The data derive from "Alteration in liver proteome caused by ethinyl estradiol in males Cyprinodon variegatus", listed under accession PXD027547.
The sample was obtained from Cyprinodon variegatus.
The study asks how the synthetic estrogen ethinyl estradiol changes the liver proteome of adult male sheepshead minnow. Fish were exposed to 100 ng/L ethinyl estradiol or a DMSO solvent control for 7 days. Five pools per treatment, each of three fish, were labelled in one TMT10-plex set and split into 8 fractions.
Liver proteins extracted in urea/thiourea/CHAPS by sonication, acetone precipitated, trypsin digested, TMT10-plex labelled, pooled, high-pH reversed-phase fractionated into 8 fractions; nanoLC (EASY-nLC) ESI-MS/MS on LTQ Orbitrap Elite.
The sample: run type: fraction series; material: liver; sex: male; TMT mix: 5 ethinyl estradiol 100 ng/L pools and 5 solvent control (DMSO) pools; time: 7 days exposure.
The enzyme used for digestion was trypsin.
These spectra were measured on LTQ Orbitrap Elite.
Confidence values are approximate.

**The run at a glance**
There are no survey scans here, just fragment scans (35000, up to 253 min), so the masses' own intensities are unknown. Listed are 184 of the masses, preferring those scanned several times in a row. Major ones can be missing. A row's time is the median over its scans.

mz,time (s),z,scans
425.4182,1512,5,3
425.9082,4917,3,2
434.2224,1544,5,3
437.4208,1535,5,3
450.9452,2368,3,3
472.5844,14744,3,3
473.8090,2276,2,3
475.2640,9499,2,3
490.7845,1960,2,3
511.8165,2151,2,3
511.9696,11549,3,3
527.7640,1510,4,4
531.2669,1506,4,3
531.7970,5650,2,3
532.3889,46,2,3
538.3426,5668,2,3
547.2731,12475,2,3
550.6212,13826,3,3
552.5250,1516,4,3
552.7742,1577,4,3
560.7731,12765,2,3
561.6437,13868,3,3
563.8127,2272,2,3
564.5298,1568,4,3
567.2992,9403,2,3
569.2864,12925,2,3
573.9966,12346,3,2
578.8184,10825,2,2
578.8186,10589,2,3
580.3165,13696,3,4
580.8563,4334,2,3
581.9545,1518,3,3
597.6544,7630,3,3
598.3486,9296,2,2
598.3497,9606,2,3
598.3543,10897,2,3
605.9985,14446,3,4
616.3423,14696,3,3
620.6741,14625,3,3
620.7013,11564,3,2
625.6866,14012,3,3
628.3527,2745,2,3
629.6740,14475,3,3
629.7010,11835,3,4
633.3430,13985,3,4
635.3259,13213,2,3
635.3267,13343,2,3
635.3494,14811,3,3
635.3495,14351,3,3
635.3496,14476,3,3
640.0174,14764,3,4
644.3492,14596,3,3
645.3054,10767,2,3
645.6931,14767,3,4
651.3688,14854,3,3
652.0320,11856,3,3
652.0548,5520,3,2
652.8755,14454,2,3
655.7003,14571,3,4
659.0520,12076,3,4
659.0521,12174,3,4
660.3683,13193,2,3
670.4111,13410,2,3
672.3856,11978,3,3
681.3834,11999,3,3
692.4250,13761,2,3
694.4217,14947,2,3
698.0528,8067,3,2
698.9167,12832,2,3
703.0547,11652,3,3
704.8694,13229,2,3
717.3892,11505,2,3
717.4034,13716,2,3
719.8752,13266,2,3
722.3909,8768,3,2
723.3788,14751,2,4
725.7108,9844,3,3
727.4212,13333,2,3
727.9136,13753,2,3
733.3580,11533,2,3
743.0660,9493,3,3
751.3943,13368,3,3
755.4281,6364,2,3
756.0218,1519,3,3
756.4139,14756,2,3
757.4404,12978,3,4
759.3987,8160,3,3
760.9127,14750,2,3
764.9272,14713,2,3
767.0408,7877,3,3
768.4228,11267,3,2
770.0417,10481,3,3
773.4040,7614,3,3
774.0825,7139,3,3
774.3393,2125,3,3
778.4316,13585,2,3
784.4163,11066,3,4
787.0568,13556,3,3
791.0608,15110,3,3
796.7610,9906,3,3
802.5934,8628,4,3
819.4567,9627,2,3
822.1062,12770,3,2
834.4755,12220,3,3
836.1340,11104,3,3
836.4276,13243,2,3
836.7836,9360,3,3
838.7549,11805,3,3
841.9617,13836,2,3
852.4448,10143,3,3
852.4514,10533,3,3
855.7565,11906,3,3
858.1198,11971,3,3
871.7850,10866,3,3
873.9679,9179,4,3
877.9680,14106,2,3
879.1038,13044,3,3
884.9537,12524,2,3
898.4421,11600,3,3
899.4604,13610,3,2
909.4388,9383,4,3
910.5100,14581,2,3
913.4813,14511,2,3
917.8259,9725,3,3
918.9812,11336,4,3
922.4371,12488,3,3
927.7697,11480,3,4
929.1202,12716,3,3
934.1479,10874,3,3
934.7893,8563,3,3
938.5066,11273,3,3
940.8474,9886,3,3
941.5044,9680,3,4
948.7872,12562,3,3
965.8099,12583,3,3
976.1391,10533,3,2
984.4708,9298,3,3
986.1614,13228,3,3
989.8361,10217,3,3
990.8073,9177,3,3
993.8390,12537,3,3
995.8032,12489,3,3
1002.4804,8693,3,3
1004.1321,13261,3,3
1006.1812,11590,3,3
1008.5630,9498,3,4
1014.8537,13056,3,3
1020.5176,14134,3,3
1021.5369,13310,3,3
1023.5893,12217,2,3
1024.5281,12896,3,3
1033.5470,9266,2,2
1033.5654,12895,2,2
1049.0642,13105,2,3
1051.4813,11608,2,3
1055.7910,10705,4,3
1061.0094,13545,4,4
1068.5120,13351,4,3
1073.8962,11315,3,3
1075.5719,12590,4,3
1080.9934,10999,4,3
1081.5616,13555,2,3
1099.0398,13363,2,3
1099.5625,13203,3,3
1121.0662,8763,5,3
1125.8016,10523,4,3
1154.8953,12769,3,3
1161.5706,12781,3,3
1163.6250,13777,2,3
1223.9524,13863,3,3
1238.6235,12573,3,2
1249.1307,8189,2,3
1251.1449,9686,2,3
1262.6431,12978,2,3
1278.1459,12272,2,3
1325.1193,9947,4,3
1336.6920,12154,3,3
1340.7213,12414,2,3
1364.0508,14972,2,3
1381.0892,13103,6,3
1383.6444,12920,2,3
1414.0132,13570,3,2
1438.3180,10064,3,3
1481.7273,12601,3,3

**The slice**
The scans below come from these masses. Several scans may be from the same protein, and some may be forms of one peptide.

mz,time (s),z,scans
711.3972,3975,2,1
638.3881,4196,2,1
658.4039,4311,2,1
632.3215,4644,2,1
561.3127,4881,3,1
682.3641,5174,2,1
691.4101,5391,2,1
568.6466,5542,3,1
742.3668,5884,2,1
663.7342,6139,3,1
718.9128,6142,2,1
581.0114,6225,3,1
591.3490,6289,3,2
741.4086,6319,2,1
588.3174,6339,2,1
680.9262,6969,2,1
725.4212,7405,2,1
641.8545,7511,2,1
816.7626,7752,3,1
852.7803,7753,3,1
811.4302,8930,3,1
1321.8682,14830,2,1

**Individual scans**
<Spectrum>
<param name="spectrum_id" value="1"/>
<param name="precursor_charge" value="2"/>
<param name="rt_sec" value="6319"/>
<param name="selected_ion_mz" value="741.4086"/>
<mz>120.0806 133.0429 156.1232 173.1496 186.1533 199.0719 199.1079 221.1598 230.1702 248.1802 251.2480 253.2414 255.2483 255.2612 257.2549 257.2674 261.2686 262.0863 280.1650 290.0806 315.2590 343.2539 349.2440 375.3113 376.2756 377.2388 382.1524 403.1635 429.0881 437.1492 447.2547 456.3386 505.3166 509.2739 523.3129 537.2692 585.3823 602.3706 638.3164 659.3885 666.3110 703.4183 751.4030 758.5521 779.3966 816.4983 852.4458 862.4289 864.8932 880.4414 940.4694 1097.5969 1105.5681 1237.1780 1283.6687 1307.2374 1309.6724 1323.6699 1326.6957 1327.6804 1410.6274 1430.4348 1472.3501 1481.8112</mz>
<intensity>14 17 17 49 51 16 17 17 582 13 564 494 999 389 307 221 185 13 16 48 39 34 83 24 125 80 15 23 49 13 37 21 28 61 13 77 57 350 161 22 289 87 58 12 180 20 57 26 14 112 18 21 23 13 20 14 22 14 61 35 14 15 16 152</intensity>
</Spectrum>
Candidate peptides:
- [TMT6plex]-FC[Carbamidomethyl]ELTPEK[TMT6plex], 0.99
From: T-complex protein 1 subunit epsilon (A0A3Q2CIH6)
Ion assignments: immonium F 120.08, immonium C(cam) 133.04, intact tag 230.17, a1 349.24, y1 376.28, b1 377.24, internal C[Carbamidomethyl]EL 403.16, y2 505.32, a2 509.27, b2 537.27, y3 602.37, a3 638.32, b3 666.31, y4 703.42, a4 751.40, b4 779.40, y5 816.50, a5 852.45, b5-H2O 862.43, b5 880.44, y7 1105.57, p 1481.81

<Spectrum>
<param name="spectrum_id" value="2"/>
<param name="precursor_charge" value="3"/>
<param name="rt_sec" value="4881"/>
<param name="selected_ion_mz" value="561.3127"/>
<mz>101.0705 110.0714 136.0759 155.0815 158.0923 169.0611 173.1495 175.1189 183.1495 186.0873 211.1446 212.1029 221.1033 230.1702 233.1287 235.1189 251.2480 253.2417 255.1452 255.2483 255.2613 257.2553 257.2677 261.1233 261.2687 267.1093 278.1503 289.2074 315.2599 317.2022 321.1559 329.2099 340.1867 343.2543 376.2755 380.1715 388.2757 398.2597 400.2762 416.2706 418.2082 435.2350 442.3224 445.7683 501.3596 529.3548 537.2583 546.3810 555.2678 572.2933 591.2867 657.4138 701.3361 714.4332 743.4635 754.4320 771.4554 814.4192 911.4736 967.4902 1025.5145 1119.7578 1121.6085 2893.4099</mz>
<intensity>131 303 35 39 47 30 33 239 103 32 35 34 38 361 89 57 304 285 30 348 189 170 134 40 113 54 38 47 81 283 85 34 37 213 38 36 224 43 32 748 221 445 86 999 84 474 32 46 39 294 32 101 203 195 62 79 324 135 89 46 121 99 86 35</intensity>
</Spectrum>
Candidate peptides:
- [TMT6plex]-SVIQGGPLEHPYR, 0.99
From: Carbonic anhydrase (A0A3Q2E7X8)
Ion assignments: immonium Q 101.07, immonium H 110.07, immonium Y 136.08, internal GP 155.08, y1-NH3 158.09, y1 175.12, internal PL-CO 183.15, internal QG 186.09, internal PL 211.14, internal GGP 212.10, intact tag 230.17, internal PY-CO 233.13, internal HP 235.12, internal PY 261.12, internal EH 267.11, a1 289.21, b1 317.20, y2-NH3 321.16, internal PLE 340.19, a2 388.28, b2-H2O 398.26, b2 416.27, y3-NH3 418.21, y3 435.24, a3 501.36, b3 529.35, y4-NH3 555.27, y4 572.29, b4 657.41, y5 701.34, b5 714.43, a6 743.46, b6-NH3 754.43, b6 771.46, y6 814.42, y7 911.47, y9 1025.51

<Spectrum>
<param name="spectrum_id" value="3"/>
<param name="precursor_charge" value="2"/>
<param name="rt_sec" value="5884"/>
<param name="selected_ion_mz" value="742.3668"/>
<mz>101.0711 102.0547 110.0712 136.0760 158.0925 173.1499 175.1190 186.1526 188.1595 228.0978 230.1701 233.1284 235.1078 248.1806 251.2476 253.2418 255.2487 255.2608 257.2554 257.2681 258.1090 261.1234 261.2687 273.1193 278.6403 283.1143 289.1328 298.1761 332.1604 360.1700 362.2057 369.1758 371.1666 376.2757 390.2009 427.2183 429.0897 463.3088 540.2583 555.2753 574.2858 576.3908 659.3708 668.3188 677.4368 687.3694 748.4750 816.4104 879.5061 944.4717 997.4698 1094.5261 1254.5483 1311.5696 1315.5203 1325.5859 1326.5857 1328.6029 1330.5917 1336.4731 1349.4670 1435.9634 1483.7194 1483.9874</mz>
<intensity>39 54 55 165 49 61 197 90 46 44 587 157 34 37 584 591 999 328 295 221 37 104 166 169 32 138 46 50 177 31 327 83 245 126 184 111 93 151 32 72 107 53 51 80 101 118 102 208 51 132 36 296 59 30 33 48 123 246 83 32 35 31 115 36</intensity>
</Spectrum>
Candidate peptides:
- [TMT6plex]-C[Carbamidomethyl]PSLEQYAMR, 0.99
From: T-complex protein 1 subunit epsilon (A0A3Q2CIH6)
Ion assignments: immonium Q 101.07, immonium E 102.05, immonium Y 136.08, y1-NH3 158.09, y1 175.12, intact tag 230.17, y2-NH3 289.13, internal PSL 298.18, y3-NH3 360.17, a1 362.21, b1 390.20, internal PSLE 427.22, y4 540.26, internal PSLEQ 555.28, b3 574.29, a4 659.37, y5 668.32, b4 687.37, b5 816.41, b6 944.47, y8 997.47, y9 1094.53, p 1483.72

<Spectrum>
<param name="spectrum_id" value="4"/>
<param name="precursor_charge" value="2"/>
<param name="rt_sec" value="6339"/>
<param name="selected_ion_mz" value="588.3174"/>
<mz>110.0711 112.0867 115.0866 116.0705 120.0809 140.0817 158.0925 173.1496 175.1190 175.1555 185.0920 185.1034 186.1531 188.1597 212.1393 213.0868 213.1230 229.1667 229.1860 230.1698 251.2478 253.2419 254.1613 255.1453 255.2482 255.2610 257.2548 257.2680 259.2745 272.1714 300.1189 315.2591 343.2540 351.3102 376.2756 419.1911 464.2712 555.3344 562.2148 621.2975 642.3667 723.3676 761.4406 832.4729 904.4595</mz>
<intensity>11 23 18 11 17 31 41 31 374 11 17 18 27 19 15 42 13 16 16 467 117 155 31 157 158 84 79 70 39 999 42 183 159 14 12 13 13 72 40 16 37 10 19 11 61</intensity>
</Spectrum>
Candidate peptides:
- [TMT6plex]-LPDSFDPR, 0.98
From: Cathepsin B (A0A3Q2EKC1)
Ion assignments: immonium R-NH3 112.09, immonium F 120.08, y1-NH3 158.09, y1 175.12, internal PD-CO 185.09, internal PD 213.09, intact tag 230.17, y2-H2O 254.16, y2-NH3 255.15, y2 272.17, internal PDS 300.12, a1 315.26, b1 343.25, b3 555.33, internal PDSFD 562.21, y5 621.30, b4 642.37, b6 904.46

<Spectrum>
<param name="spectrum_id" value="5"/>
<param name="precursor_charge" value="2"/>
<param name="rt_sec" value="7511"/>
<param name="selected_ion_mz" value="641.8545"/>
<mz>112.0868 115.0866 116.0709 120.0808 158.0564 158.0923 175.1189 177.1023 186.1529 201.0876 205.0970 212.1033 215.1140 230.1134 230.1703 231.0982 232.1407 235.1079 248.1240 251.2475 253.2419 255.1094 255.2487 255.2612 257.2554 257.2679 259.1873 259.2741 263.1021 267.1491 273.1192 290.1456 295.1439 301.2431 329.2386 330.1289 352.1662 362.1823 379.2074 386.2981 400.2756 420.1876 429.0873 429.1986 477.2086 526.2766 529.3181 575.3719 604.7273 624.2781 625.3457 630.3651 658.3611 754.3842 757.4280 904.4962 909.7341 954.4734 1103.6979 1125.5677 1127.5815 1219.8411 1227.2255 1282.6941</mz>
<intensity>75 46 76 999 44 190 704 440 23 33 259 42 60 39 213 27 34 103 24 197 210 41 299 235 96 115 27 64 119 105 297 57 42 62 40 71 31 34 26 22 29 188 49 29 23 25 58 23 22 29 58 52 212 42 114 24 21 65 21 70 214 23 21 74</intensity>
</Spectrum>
Candidate peptides:
- [TMT6plex]-VAEEVFFGR, 0.99
From: AFG3-like AAA ATPase 1 (A0A3Q2EE21)
Ion assignments: immonium R-NH3 112.09, immonium F 120.08, y1-NH3 158.09, y1 175.12, y2-NH3 215.11, intact tag 230.17, y2 232.14, a1 301.24, b1 329.24, internal AEE 330.13, internal FFG 352.17, y3-NH3 362.18, y3 379.21, b2 400.28, internal AEEV 429.20, y4 526.28, b3 529.32, y5 625.35, a4 630.37, b4 658.36, y6 754.38, b5 757.43, b6 904.50, y8 954.47, p 1282.69

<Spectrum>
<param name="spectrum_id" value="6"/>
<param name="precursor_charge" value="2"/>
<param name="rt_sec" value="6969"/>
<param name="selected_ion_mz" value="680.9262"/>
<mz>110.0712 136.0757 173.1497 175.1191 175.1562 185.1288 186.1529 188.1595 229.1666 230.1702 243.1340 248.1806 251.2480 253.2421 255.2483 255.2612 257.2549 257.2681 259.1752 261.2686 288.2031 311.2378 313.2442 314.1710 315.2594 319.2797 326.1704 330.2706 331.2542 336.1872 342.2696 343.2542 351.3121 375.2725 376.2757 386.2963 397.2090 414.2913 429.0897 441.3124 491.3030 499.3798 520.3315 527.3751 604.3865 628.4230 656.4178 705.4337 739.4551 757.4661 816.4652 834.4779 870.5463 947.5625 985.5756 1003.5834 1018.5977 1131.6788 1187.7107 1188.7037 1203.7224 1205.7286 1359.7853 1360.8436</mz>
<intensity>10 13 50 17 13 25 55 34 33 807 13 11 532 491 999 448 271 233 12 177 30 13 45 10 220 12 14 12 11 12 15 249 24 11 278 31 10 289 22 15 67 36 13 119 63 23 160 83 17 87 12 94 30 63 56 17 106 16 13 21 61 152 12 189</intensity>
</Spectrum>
Candidate peptides:
- [TMT6plex]-IAIETLDK[TMT6plex], 0.99
From: T-complex protein 1 subunit epsilon (A0A3Q2CIH6)
Ion assignments: intact tag 230.17, internal AIE 314.17, a1 315.26, b1 343.25, y1 376.28, a2 386.30, b2 414.29, y2 491.30, a3 499.38, b3 527.38, y3 604.39, a4 628.42, b4 656.42, y4 705.43, b5-H2O 739.46, b5 757.47, y5-H2O 816.47, y5 834.48, b6 870.55, y6 947.56, b7 985.58, y7 1018.60, p 1360.84

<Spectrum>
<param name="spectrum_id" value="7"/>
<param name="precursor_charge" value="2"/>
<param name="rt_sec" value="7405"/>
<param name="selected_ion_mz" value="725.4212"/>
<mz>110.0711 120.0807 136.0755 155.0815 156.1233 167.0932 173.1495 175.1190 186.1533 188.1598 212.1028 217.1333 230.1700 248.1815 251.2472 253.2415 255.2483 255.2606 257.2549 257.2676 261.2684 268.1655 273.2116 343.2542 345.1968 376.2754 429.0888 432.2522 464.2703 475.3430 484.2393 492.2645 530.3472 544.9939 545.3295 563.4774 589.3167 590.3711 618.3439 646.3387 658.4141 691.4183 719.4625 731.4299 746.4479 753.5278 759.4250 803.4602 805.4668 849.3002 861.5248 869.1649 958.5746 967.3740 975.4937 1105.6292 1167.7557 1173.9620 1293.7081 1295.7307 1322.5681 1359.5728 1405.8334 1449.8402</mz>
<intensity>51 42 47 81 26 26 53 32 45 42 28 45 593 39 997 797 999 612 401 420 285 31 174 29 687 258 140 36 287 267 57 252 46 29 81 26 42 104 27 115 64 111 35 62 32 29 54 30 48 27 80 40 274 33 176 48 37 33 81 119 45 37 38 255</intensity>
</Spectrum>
Candidate peptides:
- [TMT6plex]-DFPGLTDVK[TMT6plex], 0.99
From: Thioredoxin domain-containing protein 5 (A0A3Q2FDT6)
Ion assignments: immonium F 120.08, intact tag 230.17, internal PGL 268.17, b1 345.20, y1 376.28, a2 464.27, y2 475.34, internal PGLTD 484.24, b2 492.26, b3 589.32, y3 590.37, a4 618.34, b4 646.34, y4 691.42, a5 731.43, b5 759.43, y6 861.52, y7 958.57, b7 975.49, p 1449.84

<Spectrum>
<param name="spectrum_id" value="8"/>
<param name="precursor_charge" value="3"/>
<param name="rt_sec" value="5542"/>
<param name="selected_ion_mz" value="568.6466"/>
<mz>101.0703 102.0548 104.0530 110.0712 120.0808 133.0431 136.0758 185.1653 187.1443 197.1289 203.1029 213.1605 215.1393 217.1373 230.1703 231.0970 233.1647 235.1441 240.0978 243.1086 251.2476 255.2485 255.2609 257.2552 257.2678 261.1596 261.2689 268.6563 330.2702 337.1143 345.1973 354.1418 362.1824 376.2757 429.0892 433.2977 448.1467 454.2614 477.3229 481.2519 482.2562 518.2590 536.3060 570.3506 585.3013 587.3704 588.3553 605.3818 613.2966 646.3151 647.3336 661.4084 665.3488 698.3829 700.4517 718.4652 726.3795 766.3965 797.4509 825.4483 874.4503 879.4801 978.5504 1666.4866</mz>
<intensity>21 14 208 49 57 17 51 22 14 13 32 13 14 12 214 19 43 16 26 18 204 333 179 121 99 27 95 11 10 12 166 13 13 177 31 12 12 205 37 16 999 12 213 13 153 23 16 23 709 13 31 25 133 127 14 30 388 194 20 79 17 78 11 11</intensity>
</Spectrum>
Candidate peptides:
- [TMT6plex]-DHMLVITEC[Carbamidomethyl]K[TMT6plex], 0.99
From: T-complex protein 1 subunit epsilon (A0A3Q2CIH6)
Ion assignments: immonium E 102.05, immonium M 104.05, immonium H 110.07, immonium C(cam) 133.04, internal LV-CO 185.17, internal IT-CO 187.14, internal IT-H2O 197.13, internal TE-CO 203.10, internal LV 213.16, internal IT 215.14, intact tag 230.17, internal TE 231.10, y2^2+ 268.66, b1 345.20, y1 376.28, a2 454.26, b2 482.26, y2 536.31, a3 585.30, b3 613.30, y3-H2O 647.33, y3 665.35, a4 698.38, b4 726.38, y4 766.40, a5 797.45, b5 825.45, y5 879.48, y6 978.55

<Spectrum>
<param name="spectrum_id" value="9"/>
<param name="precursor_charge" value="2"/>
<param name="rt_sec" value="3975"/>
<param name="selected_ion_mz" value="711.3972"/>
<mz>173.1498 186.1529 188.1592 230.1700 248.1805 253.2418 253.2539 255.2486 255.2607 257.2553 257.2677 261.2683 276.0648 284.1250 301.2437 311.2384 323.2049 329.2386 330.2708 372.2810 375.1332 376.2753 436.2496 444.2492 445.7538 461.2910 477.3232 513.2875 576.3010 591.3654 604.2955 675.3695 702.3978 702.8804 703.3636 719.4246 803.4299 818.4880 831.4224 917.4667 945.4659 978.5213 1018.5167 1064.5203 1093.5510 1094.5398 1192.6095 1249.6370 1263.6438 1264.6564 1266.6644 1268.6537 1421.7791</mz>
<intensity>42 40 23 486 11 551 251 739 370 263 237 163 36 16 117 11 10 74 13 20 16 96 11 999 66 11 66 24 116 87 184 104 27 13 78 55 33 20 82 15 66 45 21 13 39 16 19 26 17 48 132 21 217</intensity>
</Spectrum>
Candidate peptides:
- [TMT6plex]-VDC[Carbamidomethyl]VQNTK[TMT6plex], 0.99
From: Thioredoxin domain-containing protein 5 (A0A3Q2FDT6)
Ion assignments: intact tag 230.17, a1 301.24, b1 329.24, y1 376.28, y2 477.32, a3 576.30, y3 591.37, b3 604.30, a4 675.37, p-NH3^2+ 702.88, b4 703.36, y4 719.42, a5 803.43, y5 818.49, b5 831.42, a6 917.47, b6 945.47, y6 978.52, y7 1093.55, p 1421.78

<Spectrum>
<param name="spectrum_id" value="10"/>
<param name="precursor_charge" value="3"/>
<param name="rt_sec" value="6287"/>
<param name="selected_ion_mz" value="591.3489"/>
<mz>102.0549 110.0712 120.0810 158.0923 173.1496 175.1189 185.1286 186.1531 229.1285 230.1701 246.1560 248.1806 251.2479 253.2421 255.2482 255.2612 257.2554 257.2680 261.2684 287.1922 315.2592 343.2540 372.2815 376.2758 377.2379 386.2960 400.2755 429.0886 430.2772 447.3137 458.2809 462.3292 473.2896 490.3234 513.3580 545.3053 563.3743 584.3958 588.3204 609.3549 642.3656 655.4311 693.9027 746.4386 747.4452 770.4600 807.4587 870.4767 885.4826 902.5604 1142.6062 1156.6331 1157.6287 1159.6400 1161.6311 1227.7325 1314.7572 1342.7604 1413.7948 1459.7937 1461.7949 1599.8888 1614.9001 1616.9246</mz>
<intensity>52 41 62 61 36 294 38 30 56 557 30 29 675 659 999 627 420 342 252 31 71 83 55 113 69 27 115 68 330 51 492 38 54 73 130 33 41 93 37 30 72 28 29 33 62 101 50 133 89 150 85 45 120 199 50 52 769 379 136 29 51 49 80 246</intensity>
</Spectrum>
Candidate peptides:
- [TMT6plex]-LDPSLDK[TMT6plex]DALAR, 0.99
From: AFG3-like AAA ATPase 1 (A0A3Q2EE21)
Ion assignments: y1-NH3 158.09, y1 175.12, y2-NH3 229.13, intact tag 230.17, y2 246.16, a1 315.26, b1 343.25, y4 430.28, b2 458.28, y5 545.31, internal DK[TMT6plex]D 588.32, y9^2+ 609.35, b4 642.37, internal PSLDK[TMT6plex] 770.46, b6 870.48, internal PSLDK[TMT6plex]D 885.48, y6 902.56, b7 1227.73, y10 1314.76, b8 1342.76, b9 1413.79

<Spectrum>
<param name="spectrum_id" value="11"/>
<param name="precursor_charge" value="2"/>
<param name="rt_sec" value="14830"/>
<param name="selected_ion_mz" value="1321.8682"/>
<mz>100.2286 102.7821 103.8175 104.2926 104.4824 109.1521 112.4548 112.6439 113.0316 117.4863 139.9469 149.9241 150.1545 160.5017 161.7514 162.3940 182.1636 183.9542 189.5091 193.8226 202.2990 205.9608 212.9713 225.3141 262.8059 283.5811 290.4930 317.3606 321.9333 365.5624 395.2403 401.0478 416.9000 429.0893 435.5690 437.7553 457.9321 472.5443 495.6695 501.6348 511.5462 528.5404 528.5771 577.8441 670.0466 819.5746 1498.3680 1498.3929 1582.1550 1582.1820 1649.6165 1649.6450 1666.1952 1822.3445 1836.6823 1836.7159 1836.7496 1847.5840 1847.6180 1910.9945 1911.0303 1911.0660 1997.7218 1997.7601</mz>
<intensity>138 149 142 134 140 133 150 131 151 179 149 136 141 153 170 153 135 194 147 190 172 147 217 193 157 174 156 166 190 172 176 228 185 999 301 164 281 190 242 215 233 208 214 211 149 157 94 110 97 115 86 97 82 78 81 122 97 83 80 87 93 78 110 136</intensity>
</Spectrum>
Candidate peptides: no reliable match

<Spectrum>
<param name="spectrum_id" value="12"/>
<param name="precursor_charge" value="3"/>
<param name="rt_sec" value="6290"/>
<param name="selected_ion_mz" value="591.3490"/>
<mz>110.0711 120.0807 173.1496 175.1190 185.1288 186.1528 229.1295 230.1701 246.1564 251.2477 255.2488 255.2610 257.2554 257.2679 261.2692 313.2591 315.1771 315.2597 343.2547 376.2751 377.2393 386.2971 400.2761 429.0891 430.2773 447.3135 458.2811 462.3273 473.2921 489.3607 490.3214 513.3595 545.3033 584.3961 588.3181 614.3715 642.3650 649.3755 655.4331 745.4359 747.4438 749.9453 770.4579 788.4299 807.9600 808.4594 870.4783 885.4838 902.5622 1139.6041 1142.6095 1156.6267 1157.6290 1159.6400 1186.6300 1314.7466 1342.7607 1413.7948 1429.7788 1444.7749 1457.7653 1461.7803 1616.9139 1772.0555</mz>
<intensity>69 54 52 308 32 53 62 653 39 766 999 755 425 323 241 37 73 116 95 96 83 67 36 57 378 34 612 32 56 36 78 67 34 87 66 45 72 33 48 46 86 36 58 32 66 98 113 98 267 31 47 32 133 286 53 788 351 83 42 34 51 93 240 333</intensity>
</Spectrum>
The same precursor as scan 10 and at about the same time. Recurring here: that scan's b8, b9, y1, y2, y4, y5, y6 and y10.
Candidate peptides:
- [TMT6plex]-LDPSLDK[TMT6plex]DALAR, 0.99
From: AFG3-like AAA ATPase 1 (A0A3Q2EE21)
Ion assignments: y1 175.12, y2-NH3 229.13, intact tag 230.17, y2 246.16, a1 315.26, b1 343.25, y4 430.28, b2 458.28, y5 545.30, internal DK[TMT6plex]D 588.32, b7^2+ 614.37, b4 642.37, y10-NH3^2+ 649.38, internal PSLDK[TMT6plex] 770.46, b6 870.48, internal PSLDK[TMT6plex]D 885.48, y6 902.56, y10 1314.75, b8 1342.76, b9 1413.79, y11 1429.78

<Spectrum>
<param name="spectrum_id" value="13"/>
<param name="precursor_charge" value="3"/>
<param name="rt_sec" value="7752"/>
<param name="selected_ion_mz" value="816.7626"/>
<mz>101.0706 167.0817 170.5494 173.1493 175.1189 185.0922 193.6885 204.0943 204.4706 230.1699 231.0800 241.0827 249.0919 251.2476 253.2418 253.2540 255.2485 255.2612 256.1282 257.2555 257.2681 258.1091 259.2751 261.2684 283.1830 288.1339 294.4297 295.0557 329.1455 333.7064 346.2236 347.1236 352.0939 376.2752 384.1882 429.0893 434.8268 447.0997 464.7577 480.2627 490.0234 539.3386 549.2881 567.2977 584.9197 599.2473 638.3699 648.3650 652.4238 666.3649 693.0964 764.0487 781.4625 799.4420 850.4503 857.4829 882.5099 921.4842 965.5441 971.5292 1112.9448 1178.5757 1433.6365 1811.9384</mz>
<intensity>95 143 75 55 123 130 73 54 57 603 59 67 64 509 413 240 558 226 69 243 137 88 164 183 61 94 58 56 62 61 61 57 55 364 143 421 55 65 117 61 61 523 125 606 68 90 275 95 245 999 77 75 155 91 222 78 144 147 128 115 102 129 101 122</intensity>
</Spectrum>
Candidate peptides:
- [TMT6plex]-SYSVPSAQEQIM[Oxidation]TELYK[TMT6plex], 0.99
From: Cathepsin B (A0A3Q2EKC1)
Ion assignments: immonium Q 101.07, intact tag 230.17, internal PSA 256.13, internal AQE 329.15, y1 376.28, internal PSAQ 384.19, b2 480.26, y2 539.34, b3-H2O 549.29, b3 567.30, a4 638.37, b4-H2O 648.37, y3 652.42, b4 666.36, y4 781.46, b6 850.45, y5 882.51, b7 921.48, y6-CH4SO 965.54, b9 1178.58

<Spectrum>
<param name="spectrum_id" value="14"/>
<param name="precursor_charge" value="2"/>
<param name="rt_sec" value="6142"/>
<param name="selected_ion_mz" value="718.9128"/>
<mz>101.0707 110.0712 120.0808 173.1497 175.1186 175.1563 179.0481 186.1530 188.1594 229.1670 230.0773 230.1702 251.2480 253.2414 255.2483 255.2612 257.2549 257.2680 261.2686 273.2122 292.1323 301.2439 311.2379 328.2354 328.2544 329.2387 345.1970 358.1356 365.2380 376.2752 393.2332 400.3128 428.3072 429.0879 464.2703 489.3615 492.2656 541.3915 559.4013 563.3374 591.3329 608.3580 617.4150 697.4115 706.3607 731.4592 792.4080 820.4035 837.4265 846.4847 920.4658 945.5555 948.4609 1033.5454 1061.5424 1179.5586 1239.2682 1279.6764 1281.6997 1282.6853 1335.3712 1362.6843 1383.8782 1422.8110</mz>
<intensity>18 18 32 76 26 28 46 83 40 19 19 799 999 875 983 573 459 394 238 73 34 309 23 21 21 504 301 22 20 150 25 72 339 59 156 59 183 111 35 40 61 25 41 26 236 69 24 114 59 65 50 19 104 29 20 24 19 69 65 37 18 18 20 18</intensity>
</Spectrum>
Candidate peptides:
- [TMT6plex]-DFVDNQLK[TMT6plex], 0.99
From: Thioredoxin domain-containing protein 5 (A0A3Q2FDT6)
Ion assignments: immonium Q 101.07, immonium F 120.08, intact tag 230.17, b1 345.20, y1 376.28, a2 464.27, y2 489.36, b2 492.27, a3 563.34, b3 591.33, y3 617.42, b4 706.36, y4 731.46, a5 792.41, b5 820.40, y5 846.48, a6 920.47, y6 945.56, b6 948.46, a7 1033.55, b7 1061.54

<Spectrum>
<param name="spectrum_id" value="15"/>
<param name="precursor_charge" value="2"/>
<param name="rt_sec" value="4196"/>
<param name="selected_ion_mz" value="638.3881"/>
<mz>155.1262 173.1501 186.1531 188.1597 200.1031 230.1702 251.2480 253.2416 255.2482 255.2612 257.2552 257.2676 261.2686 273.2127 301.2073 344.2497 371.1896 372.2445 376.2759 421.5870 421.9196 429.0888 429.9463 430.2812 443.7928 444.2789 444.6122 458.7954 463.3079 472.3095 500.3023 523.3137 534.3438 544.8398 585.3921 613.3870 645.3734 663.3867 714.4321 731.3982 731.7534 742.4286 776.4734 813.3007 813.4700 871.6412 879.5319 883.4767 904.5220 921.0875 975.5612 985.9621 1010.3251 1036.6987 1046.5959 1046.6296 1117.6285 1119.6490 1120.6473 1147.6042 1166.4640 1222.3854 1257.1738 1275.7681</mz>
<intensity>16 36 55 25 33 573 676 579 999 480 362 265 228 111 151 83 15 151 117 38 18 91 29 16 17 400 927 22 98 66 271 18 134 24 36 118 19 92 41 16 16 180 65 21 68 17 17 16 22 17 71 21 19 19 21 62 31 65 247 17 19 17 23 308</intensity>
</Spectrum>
Candidate peptides:
- [TMT6plex]-AAQLEASK[TMT6plex], 0.99
From: Phosphoribosylglycinamide formyltransferase (A0A3Q2D3C4)
Ion assignments: intact tag 230.17, a1 273.21, b1 301.21, a2 344.25, internal QLE 371.19, b2 372.24, y1 376.28, y2 463.31, a3 472.31, b3 500.30, y3 534.34, a4 585.39, b4 613.39, y4-H2O 645.37, y4 663.39, a5 714.43, b5 742.43, y5 776.47, b6 813.47, b7-NH3 883.48, y6 904.52, y7 975.56, p 1275.77

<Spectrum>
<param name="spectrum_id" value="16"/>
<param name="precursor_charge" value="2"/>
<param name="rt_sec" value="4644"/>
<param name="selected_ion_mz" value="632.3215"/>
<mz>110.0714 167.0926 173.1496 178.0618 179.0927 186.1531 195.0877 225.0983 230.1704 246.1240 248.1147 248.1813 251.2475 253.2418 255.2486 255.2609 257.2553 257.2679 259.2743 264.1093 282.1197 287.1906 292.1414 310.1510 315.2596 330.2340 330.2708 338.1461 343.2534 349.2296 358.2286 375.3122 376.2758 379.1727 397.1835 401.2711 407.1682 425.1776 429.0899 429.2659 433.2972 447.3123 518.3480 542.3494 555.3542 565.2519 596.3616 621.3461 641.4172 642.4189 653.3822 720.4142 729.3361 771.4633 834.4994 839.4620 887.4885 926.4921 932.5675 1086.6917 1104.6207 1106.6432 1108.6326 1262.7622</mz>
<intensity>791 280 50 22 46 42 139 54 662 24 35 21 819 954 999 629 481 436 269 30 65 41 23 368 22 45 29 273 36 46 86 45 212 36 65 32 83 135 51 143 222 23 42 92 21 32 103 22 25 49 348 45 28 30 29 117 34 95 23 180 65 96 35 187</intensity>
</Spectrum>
Candidate peptides:
- [Acetyl]-TGHSWGYGK[TMT6plex], 0.99
From: Carbonic anhydrase (A0A3Q2E7X8)
Ion assignments: immonium H 110.07, intact tag 230.17, internal GHS-H2O 264.11, internal GHS 282.12, a3 310.15, b3 338.15, y1 376.28, a4 397.18, b4-H2O 407.17, b4 425.18, y2 433.30, y3 596.36, y4 653.38, y5 839.46, y6 926.49

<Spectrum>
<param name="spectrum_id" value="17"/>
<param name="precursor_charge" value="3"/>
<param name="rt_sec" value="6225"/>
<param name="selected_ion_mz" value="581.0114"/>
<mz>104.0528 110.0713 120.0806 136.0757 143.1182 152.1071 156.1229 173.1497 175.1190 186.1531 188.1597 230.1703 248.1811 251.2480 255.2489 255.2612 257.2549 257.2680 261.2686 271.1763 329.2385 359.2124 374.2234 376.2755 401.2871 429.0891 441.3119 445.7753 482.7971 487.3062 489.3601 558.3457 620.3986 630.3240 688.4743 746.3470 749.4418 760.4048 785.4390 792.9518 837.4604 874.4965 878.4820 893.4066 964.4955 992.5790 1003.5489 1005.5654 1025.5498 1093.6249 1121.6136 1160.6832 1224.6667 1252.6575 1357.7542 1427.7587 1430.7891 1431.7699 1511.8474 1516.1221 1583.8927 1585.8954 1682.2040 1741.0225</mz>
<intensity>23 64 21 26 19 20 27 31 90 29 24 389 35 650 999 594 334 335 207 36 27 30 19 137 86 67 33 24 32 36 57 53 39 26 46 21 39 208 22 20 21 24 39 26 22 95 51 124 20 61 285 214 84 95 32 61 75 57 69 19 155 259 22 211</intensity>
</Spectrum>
Candidate peptides:
- [TMT6plex]-EK[TMT6plex]FEEMIK[TMT6plex], 0.90
From: T-complex protein 1 subunit epsilon (A0A3Q2CIH6)
Ion assignments: immonium M 104.05, immonium F 120.08, intact tag 230.17, b1 359.21, y1 376.28, y2 489.36, y3 620.40, a2 688.47, y4 749.44, y5 878.48, b4 992.58, y6 1025.55, a5 1093.62, b5 1121.61, a6 1224.67, b6 1252.66, p 1741.02

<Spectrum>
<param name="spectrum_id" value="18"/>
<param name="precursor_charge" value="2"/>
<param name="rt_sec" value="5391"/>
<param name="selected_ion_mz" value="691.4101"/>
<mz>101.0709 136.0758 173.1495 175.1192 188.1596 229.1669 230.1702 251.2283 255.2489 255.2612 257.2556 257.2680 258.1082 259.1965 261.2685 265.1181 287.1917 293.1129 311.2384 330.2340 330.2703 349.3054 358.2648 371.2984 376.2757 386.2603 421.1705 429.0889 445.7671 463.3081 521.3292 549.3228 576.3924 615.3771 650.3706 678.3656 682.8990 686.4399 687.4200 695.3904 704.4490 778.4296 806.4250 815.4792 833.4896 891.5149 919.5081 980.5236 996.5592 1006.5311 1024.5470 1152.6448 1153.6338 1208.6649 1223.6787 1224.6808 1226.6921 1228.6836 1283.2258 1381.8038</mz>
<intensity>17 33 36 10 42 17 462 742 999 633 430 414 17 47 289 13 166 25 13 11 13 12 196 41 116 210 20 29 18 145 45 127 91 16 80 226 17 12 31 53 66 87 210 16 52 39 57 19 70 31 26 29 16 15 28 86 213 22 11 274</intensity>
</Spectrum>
Candidate peptides:
- [TMT6plex]-GVYEQLSK[TMT6plex], 0.99
From: SEC24 homolog D, COPII coat complex component (A0A3Q2GRL7)
Ion assignments: immonium Q 101.07, immonium Y 136.08, intact tag 230.17, a1 259.20, b1 287.19, a2 358.26, y1 376.28, b2 386.26, internal YEQ 421.17, y2 463.31, a3 521.33, b3 549.32, y3 576.39, a4 650.37, b4 678.37, p-NH3^2+ 682.90, y4-H2O 686.44, y4-NH3 687.42, y4 704.45, a5 778.43, b5 806.43, y5-H2O 815.48, y5 833.49, a6 891.51, b6 919.51, y6 996.56, b7 1006.53, p 1381.80

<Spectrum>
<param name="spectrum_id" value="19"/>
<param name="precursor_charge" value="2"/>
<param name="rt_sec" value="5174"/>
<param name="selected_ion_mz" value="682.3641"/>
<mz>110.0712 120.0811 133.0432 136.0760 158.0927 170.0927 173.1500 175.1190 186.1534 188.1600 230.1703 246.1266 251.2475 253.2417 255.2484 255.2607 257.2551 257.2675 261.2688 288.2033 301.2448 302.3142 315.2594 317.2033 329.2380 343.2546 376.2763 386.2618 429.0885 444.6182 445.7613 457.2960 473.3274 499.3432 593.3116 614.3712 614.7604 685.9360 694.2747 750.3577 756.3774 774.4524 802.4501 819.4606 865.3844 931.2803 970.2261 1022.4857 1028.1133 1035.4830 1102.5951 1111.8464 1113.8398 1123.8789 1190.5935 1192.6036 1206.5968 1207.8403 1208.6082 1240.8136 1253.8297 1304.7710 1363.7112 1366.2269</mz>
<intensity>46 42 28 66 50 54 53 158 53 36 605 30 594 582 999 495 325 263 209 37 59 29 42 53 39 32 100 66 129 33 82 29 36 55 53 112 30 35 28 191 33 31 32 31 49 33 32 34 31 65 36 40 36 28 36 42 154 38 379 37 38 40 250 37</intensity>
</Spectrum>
Candidate peptides:
- [TMT6plex]-VGLDSTNC[Carbamidomethyl]LR, 0.90
From: BRISC and BRCA1-A complex member 2 (A0A3Q2CBX5)
Ion assignments: immonium C(cam) 133.04, y1-NH3 158.09, y1 175.12, intact tag 230.17, y2 288.20, a1 301.24, b1 329.24, b2 386.26, b3 499.34, b4 614.37, y6 750.36, a6 774.45, b6 802.45, y7 865.38, y9 1035.48

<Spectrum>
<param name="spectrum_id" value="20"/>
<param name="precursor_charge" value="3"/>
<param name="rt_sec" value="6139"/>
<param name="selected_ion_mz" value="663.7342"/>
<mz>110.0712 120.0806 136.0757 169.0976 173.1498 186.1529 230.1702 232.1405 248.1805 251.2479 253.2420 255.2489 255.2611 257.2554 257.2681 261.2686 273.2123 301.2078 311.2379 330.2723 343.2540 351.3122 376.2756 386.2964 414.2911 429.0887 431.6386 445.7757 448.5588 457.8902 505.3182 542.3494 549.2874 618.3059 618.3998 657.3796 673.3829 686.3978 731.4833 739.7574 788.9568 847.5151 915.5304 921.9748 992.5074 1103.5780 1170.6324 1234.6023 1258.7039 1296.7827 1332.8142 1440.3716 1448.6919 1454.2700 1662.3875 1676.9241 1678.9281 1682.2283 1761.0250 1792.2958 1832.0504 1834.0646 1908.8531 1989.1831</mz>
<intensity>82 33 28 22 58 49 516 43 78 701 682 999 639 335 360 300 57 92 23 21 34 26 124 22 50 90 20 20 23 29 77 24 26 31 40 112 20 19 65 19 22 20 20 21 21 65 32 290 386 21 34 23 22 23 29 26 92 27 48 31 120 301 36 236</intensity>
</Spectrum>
Candidate peptides:
- [TMT6plex]-ALQDK[TMT6plex]EDIIEK[TMT6plex], 0.90
From: PRKC, apoptosis, WT1, regulator (A0A3Q2D621)
Ion assignments: intact tag 230.17, a1 273.21, b1 301.21, y1 376.28, a2 386.30, b2 414.29, y2 505.32, b3 542.35, y3 618.40, b4 657.38, b8^2+ 686.40, y4 731.48, b7 1258.70, y7 1332.81, p 1989.18

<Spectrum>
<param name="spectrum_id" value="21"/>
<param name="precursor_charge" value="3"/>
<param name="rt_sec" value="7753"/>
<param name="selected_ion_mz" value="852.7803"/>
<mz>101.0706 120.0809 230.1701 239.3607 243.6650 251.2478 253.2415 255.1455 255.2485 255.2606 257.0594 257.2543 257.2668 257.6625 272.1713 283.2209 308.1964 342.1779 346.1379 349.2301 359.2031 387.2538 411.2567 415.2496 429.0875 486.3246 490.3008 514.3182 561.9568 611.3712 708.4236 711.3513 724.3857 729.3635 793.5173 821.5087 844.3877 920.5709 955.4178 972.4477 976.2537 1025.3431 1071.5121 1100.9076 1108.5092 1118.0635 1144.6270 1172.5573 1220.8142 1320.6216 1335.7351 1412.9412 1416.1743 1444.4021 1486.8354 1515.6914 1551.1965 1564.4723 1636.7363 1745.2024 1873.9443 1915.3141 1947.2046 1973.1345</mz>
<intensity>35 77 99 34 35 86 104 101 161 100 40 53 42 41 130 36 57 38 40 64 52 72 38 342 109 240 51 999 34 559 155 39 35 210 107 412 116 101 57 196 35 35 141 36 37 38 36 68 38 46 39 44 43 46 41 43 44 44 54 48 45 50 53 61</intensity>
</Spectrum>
Candidate peptides:
- [TMT6plex]-GQVPPLVTTDFTVQDQGNASPR, 0.99
From: SEC24 homolog D, COPII coat complex component (A0A3Q2GRL7)
Ion assignments: immonium Q 101.07, immonium F 120.08, intact tag 230.17, y2-NH3 255.15, y2 272.17, internal PPL 308.20, y3-NH3 342.18, y3 359.20, a2 387.25, internal PLVT 411.26, b2 415.25, a3 486.32, b3 514.32, b4 611.37, b5 708.42, y7-H2O 711.35, y7 729.36, a6 793.52, b6 821.51, y8 844.39, b7 920.57, y9-NH3 955.42, y9 972.45, y10 1071.51, y11 1172.56

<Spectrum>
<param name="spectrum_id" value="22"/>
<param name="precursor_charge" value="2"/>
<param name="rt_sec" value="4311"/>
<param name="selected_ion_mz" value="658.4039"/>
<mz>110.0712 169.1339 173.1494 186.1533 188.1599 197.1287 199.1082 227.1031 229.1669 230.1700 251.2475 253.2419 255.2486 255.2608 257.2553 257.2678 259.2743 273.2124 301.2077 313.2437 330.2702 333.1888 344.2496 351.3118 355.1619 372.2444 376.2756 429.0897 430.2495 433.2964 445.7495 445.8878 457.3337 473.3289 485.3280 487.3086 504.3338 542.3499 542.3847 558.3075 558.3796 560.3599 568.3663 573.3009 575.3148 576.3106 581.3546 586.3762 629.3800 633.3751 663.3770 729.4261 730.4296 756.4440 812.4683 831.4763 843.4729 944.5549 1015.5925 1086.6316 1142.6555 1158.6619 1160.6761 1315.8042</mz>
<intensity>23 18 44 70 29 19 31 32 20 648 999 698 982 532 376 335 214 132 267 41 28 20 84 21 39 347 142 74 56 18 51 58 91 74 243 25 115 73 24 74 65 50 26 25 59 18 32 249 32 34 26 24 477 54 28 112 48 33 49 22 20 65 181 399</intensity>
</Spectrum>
Candidate peptides:
- [TMT6plex]-AALTPEQK[TMT6plex], 0.99
From: Thioredoxin domain-containing protein 5 (A0A3Q2FDT6)
Ion assignments: intact tag 230.17, a1 273.21, b1 301.21, a2 344.25, internal PEQ 355.16, b2 372.24, y1 376.28, a3 457.33, b3 485.33, y2-NH3 487.31, y2 504.33, a4 558.38, b4-H2O 568.37, b4 586.38, y3 633.38, y4 730.43, b6 812.47, y5 831.48, y6 944.55, y7 1015.59, p 1315.80

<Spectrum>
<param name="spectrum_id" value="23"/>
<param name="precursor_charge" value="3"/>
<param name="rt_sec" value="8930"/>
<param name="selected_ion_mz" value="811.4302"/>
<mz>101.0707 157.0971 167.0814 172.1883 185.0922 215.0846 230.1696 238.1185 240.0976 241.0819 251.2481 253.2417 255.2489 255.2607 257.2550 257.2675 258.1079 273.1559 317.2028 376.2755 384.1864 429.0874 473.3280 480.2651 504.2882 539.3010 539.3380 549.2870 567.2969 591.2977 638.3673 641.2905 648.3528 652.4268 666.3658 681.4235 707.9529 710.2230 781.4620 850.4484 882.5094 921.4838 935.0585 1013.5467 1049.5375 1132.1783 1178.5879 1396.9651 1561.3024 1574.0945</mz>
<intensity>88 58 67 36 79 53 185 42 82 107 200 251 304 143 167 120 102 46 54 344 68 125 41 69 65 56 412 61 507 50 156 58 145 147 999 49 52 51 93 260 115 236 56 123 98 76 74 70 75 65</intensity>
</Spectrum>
Against scan 13, the neutral mass is about 16.00 Da lighter. Shared peaks include scan 13's b6, b7, b9, y1, y2, y3, y4 and y5.
Candidate peptides:
- [TMT6plex]-SYSVPSAQEQIMTELYK[TMT6plex], 0.99
From: Cathepsin B (A0A3Q2EKC1)
Ion assignments: immonium Q 101.07, internal PS-CO 157.10, internal PS-H2O 167.08, internal PS 185.09, intact tag 230.17, internal QE-H2O 240.10, internal QE 258.11, b1 317.20, y1 376.28, internal PSAQ 384.19, b2 480.27, a3 539.30, y2 539.34, b3-H2O 549.29, b3 567.30, a4 638.37, internal PSAQEQ 641.29, b4-H2O 648.35, y3 652.43, b4 666.37, y4 781.46, b6 850.45, y5 882.51, b7 921.48, y6 1013.55, b8 1049.54, b9 1178.59

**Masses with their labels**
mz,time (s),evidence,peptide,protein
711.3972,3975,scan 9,[TMT6plex]-VDC[Carbamidomethyl]VQNTK[TMT6plex],Thioredoxin domain-containing protein 5 (A0A3Q2FDT6)
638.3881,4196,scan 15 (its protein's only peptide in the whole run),[TMT6plex]-AAQLEASK[TMT6plex],Phosphoribosylglycinamide formyltransferase (A0A3Q2D3C4) (rests on one peptide)
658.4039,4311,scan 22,[TMT6plex]-AALTPEQK[TMT6plex],Thioredoxin domain-containing protein 5 (A0A3Q2FDT6)
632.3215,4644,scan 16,[Acetyl]-TGHSWGYGK[TMT6plex],Carbonic anhydrase (A0A3Q2E7X8)
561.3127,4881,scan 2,[TMT6plex]-SVIQGGPLEHPYR,Carbonic anhydrase (A0A3Q2E7X8)
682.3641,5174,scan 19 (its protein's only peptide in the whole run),[TMT6plex]-VGLDSTNC[Carbamidomethyl]LR,BRISC and BRCA1-A complex member 2 (A0A3Q2CBX5) (rests on one peptide)
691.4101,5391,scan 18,[TMT6plex]-GVYEQLSK[TMT6plex],"SEC24 homolog D, COPII coat complex component (A0A3Q2GRL7)"
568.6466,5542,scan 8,[TMT6plex]-DHMLVITEC[Carbamidomethyl]K[TMT6plex],T-complex protein 1 subunit epsilon (A0A3Q2CIH6)
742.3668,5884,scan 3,[TMT6plex]-C[Carbamidomethyl]PSLEQYAMR,T-complex protein 1 subunit epsilon (A0A3Q2CIH6)
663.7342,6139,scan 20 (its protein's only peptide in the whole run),[TMT6plex]-ALQDK[TMT6plex]EDIIEK[TMT6plex],"PRKC, apoptosis, WT1, regulator (A0A3Q2D621) (rests on one peptide)"
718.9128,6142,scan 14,[TMT6plex]-DFVDNQLK[TMT6plex],Thioredoxin domain-containing protein 5 (A0A3Q2FDT6)
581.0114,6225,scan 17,[TMT6plex]-EK[TMT6plex]FEEMIK[TMT6plex],T-complex protein 1 subunit epsilon (A0A3Q2CIH6)
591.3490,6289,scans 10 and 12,[TMT6plex]-LDPSLDK[TMT6plex]DALAR,AFG3-like AAA ATPase 1 (A0A3Q2EE21)
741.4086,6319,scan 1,[TMT6plex]-FC[Carbamidomethyl]ELTPEK[TMT6plex],T-complex protein 1 subunit epsilon (A0A3Q2CIH6)
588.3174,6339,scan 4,[TMT6plex]-LPDSFDPR,Cathepsin B (A0A3Q2EKC1)
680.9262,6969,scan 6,[TMT6plex]-IAIETLDK[TMT6plex],T-complex protein 1 subunit epsilon (A0A3Q2CIH6)
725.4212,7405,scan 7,[TMT6plex]-DFPGLTDVK[TMT6plex],Thioredoxin domain-containing protein 5 (A0A3Q2FDT6)
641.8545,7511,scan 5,[TMT6plex]-VAEEVFFGR,AFG3-like AAA ATPase 1 (A0A3Q2EE21)
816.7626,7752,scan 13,[TMT6plex]-SYSVPSAQEQIM[Oxidation]TELYK[TMT6plex],Cathepsin B (A0A3Q2EKC1)
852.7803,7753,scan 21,[TMT6plex]-GQVPPLVTTDFTVQDQGNASPR,"SEC24 homolog D, COPII coat complex component (A0A3Q2GRL7)"
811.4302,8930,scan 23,[TMT6plex]-SYSVPSAQEQIMTELYK[TMT6plex],Cathepsin B (A0A3Q2EKC1)
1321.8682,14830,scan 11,unassigned,-

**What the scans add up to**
- Scans 1, 3, 6, 8 and 17: 5 peptides of T-complex protein 1 subunit epsilon (A0A3Q2CIH6). These scans cover residues 143-150, 283-290, 345-352, 369-378 and 440-449 of its 541 residues.
- Scans 2 and 16: 2 peptides of Carbonic anhydrase (A0A3Q2E7X8). These scans cover residues 2-10 and 78-90 of its 262 residues.
- Scans 4, 13 and 23: 2 peptides of Cathepsin B (A0A3Q2EKC1). These scans cover residues 86-93 and 234-250 of its 337 residues.
- Scans 5, 10 and 12: 2 peptides of AFG3-like AAA ATPase 1 (A0A3Q2EE21). These scans cover residues 454-465 and 591-599 of its 758 residues.
- Scans 7, 9, 14 and 22: 4 peptides of Thioredoxin domain-containing protein 5 (A0A3Q2FDT6). These scans cover residues 93-100, 263-278 and 346-354 of its 411 residues.
- Scans 18 and 21: 2 peptides of SEC24 homolog D, COPII coat complex component (A0A3Q2GRL7). These scans cover residues 374-395 and 701-708 of its 1118 residues.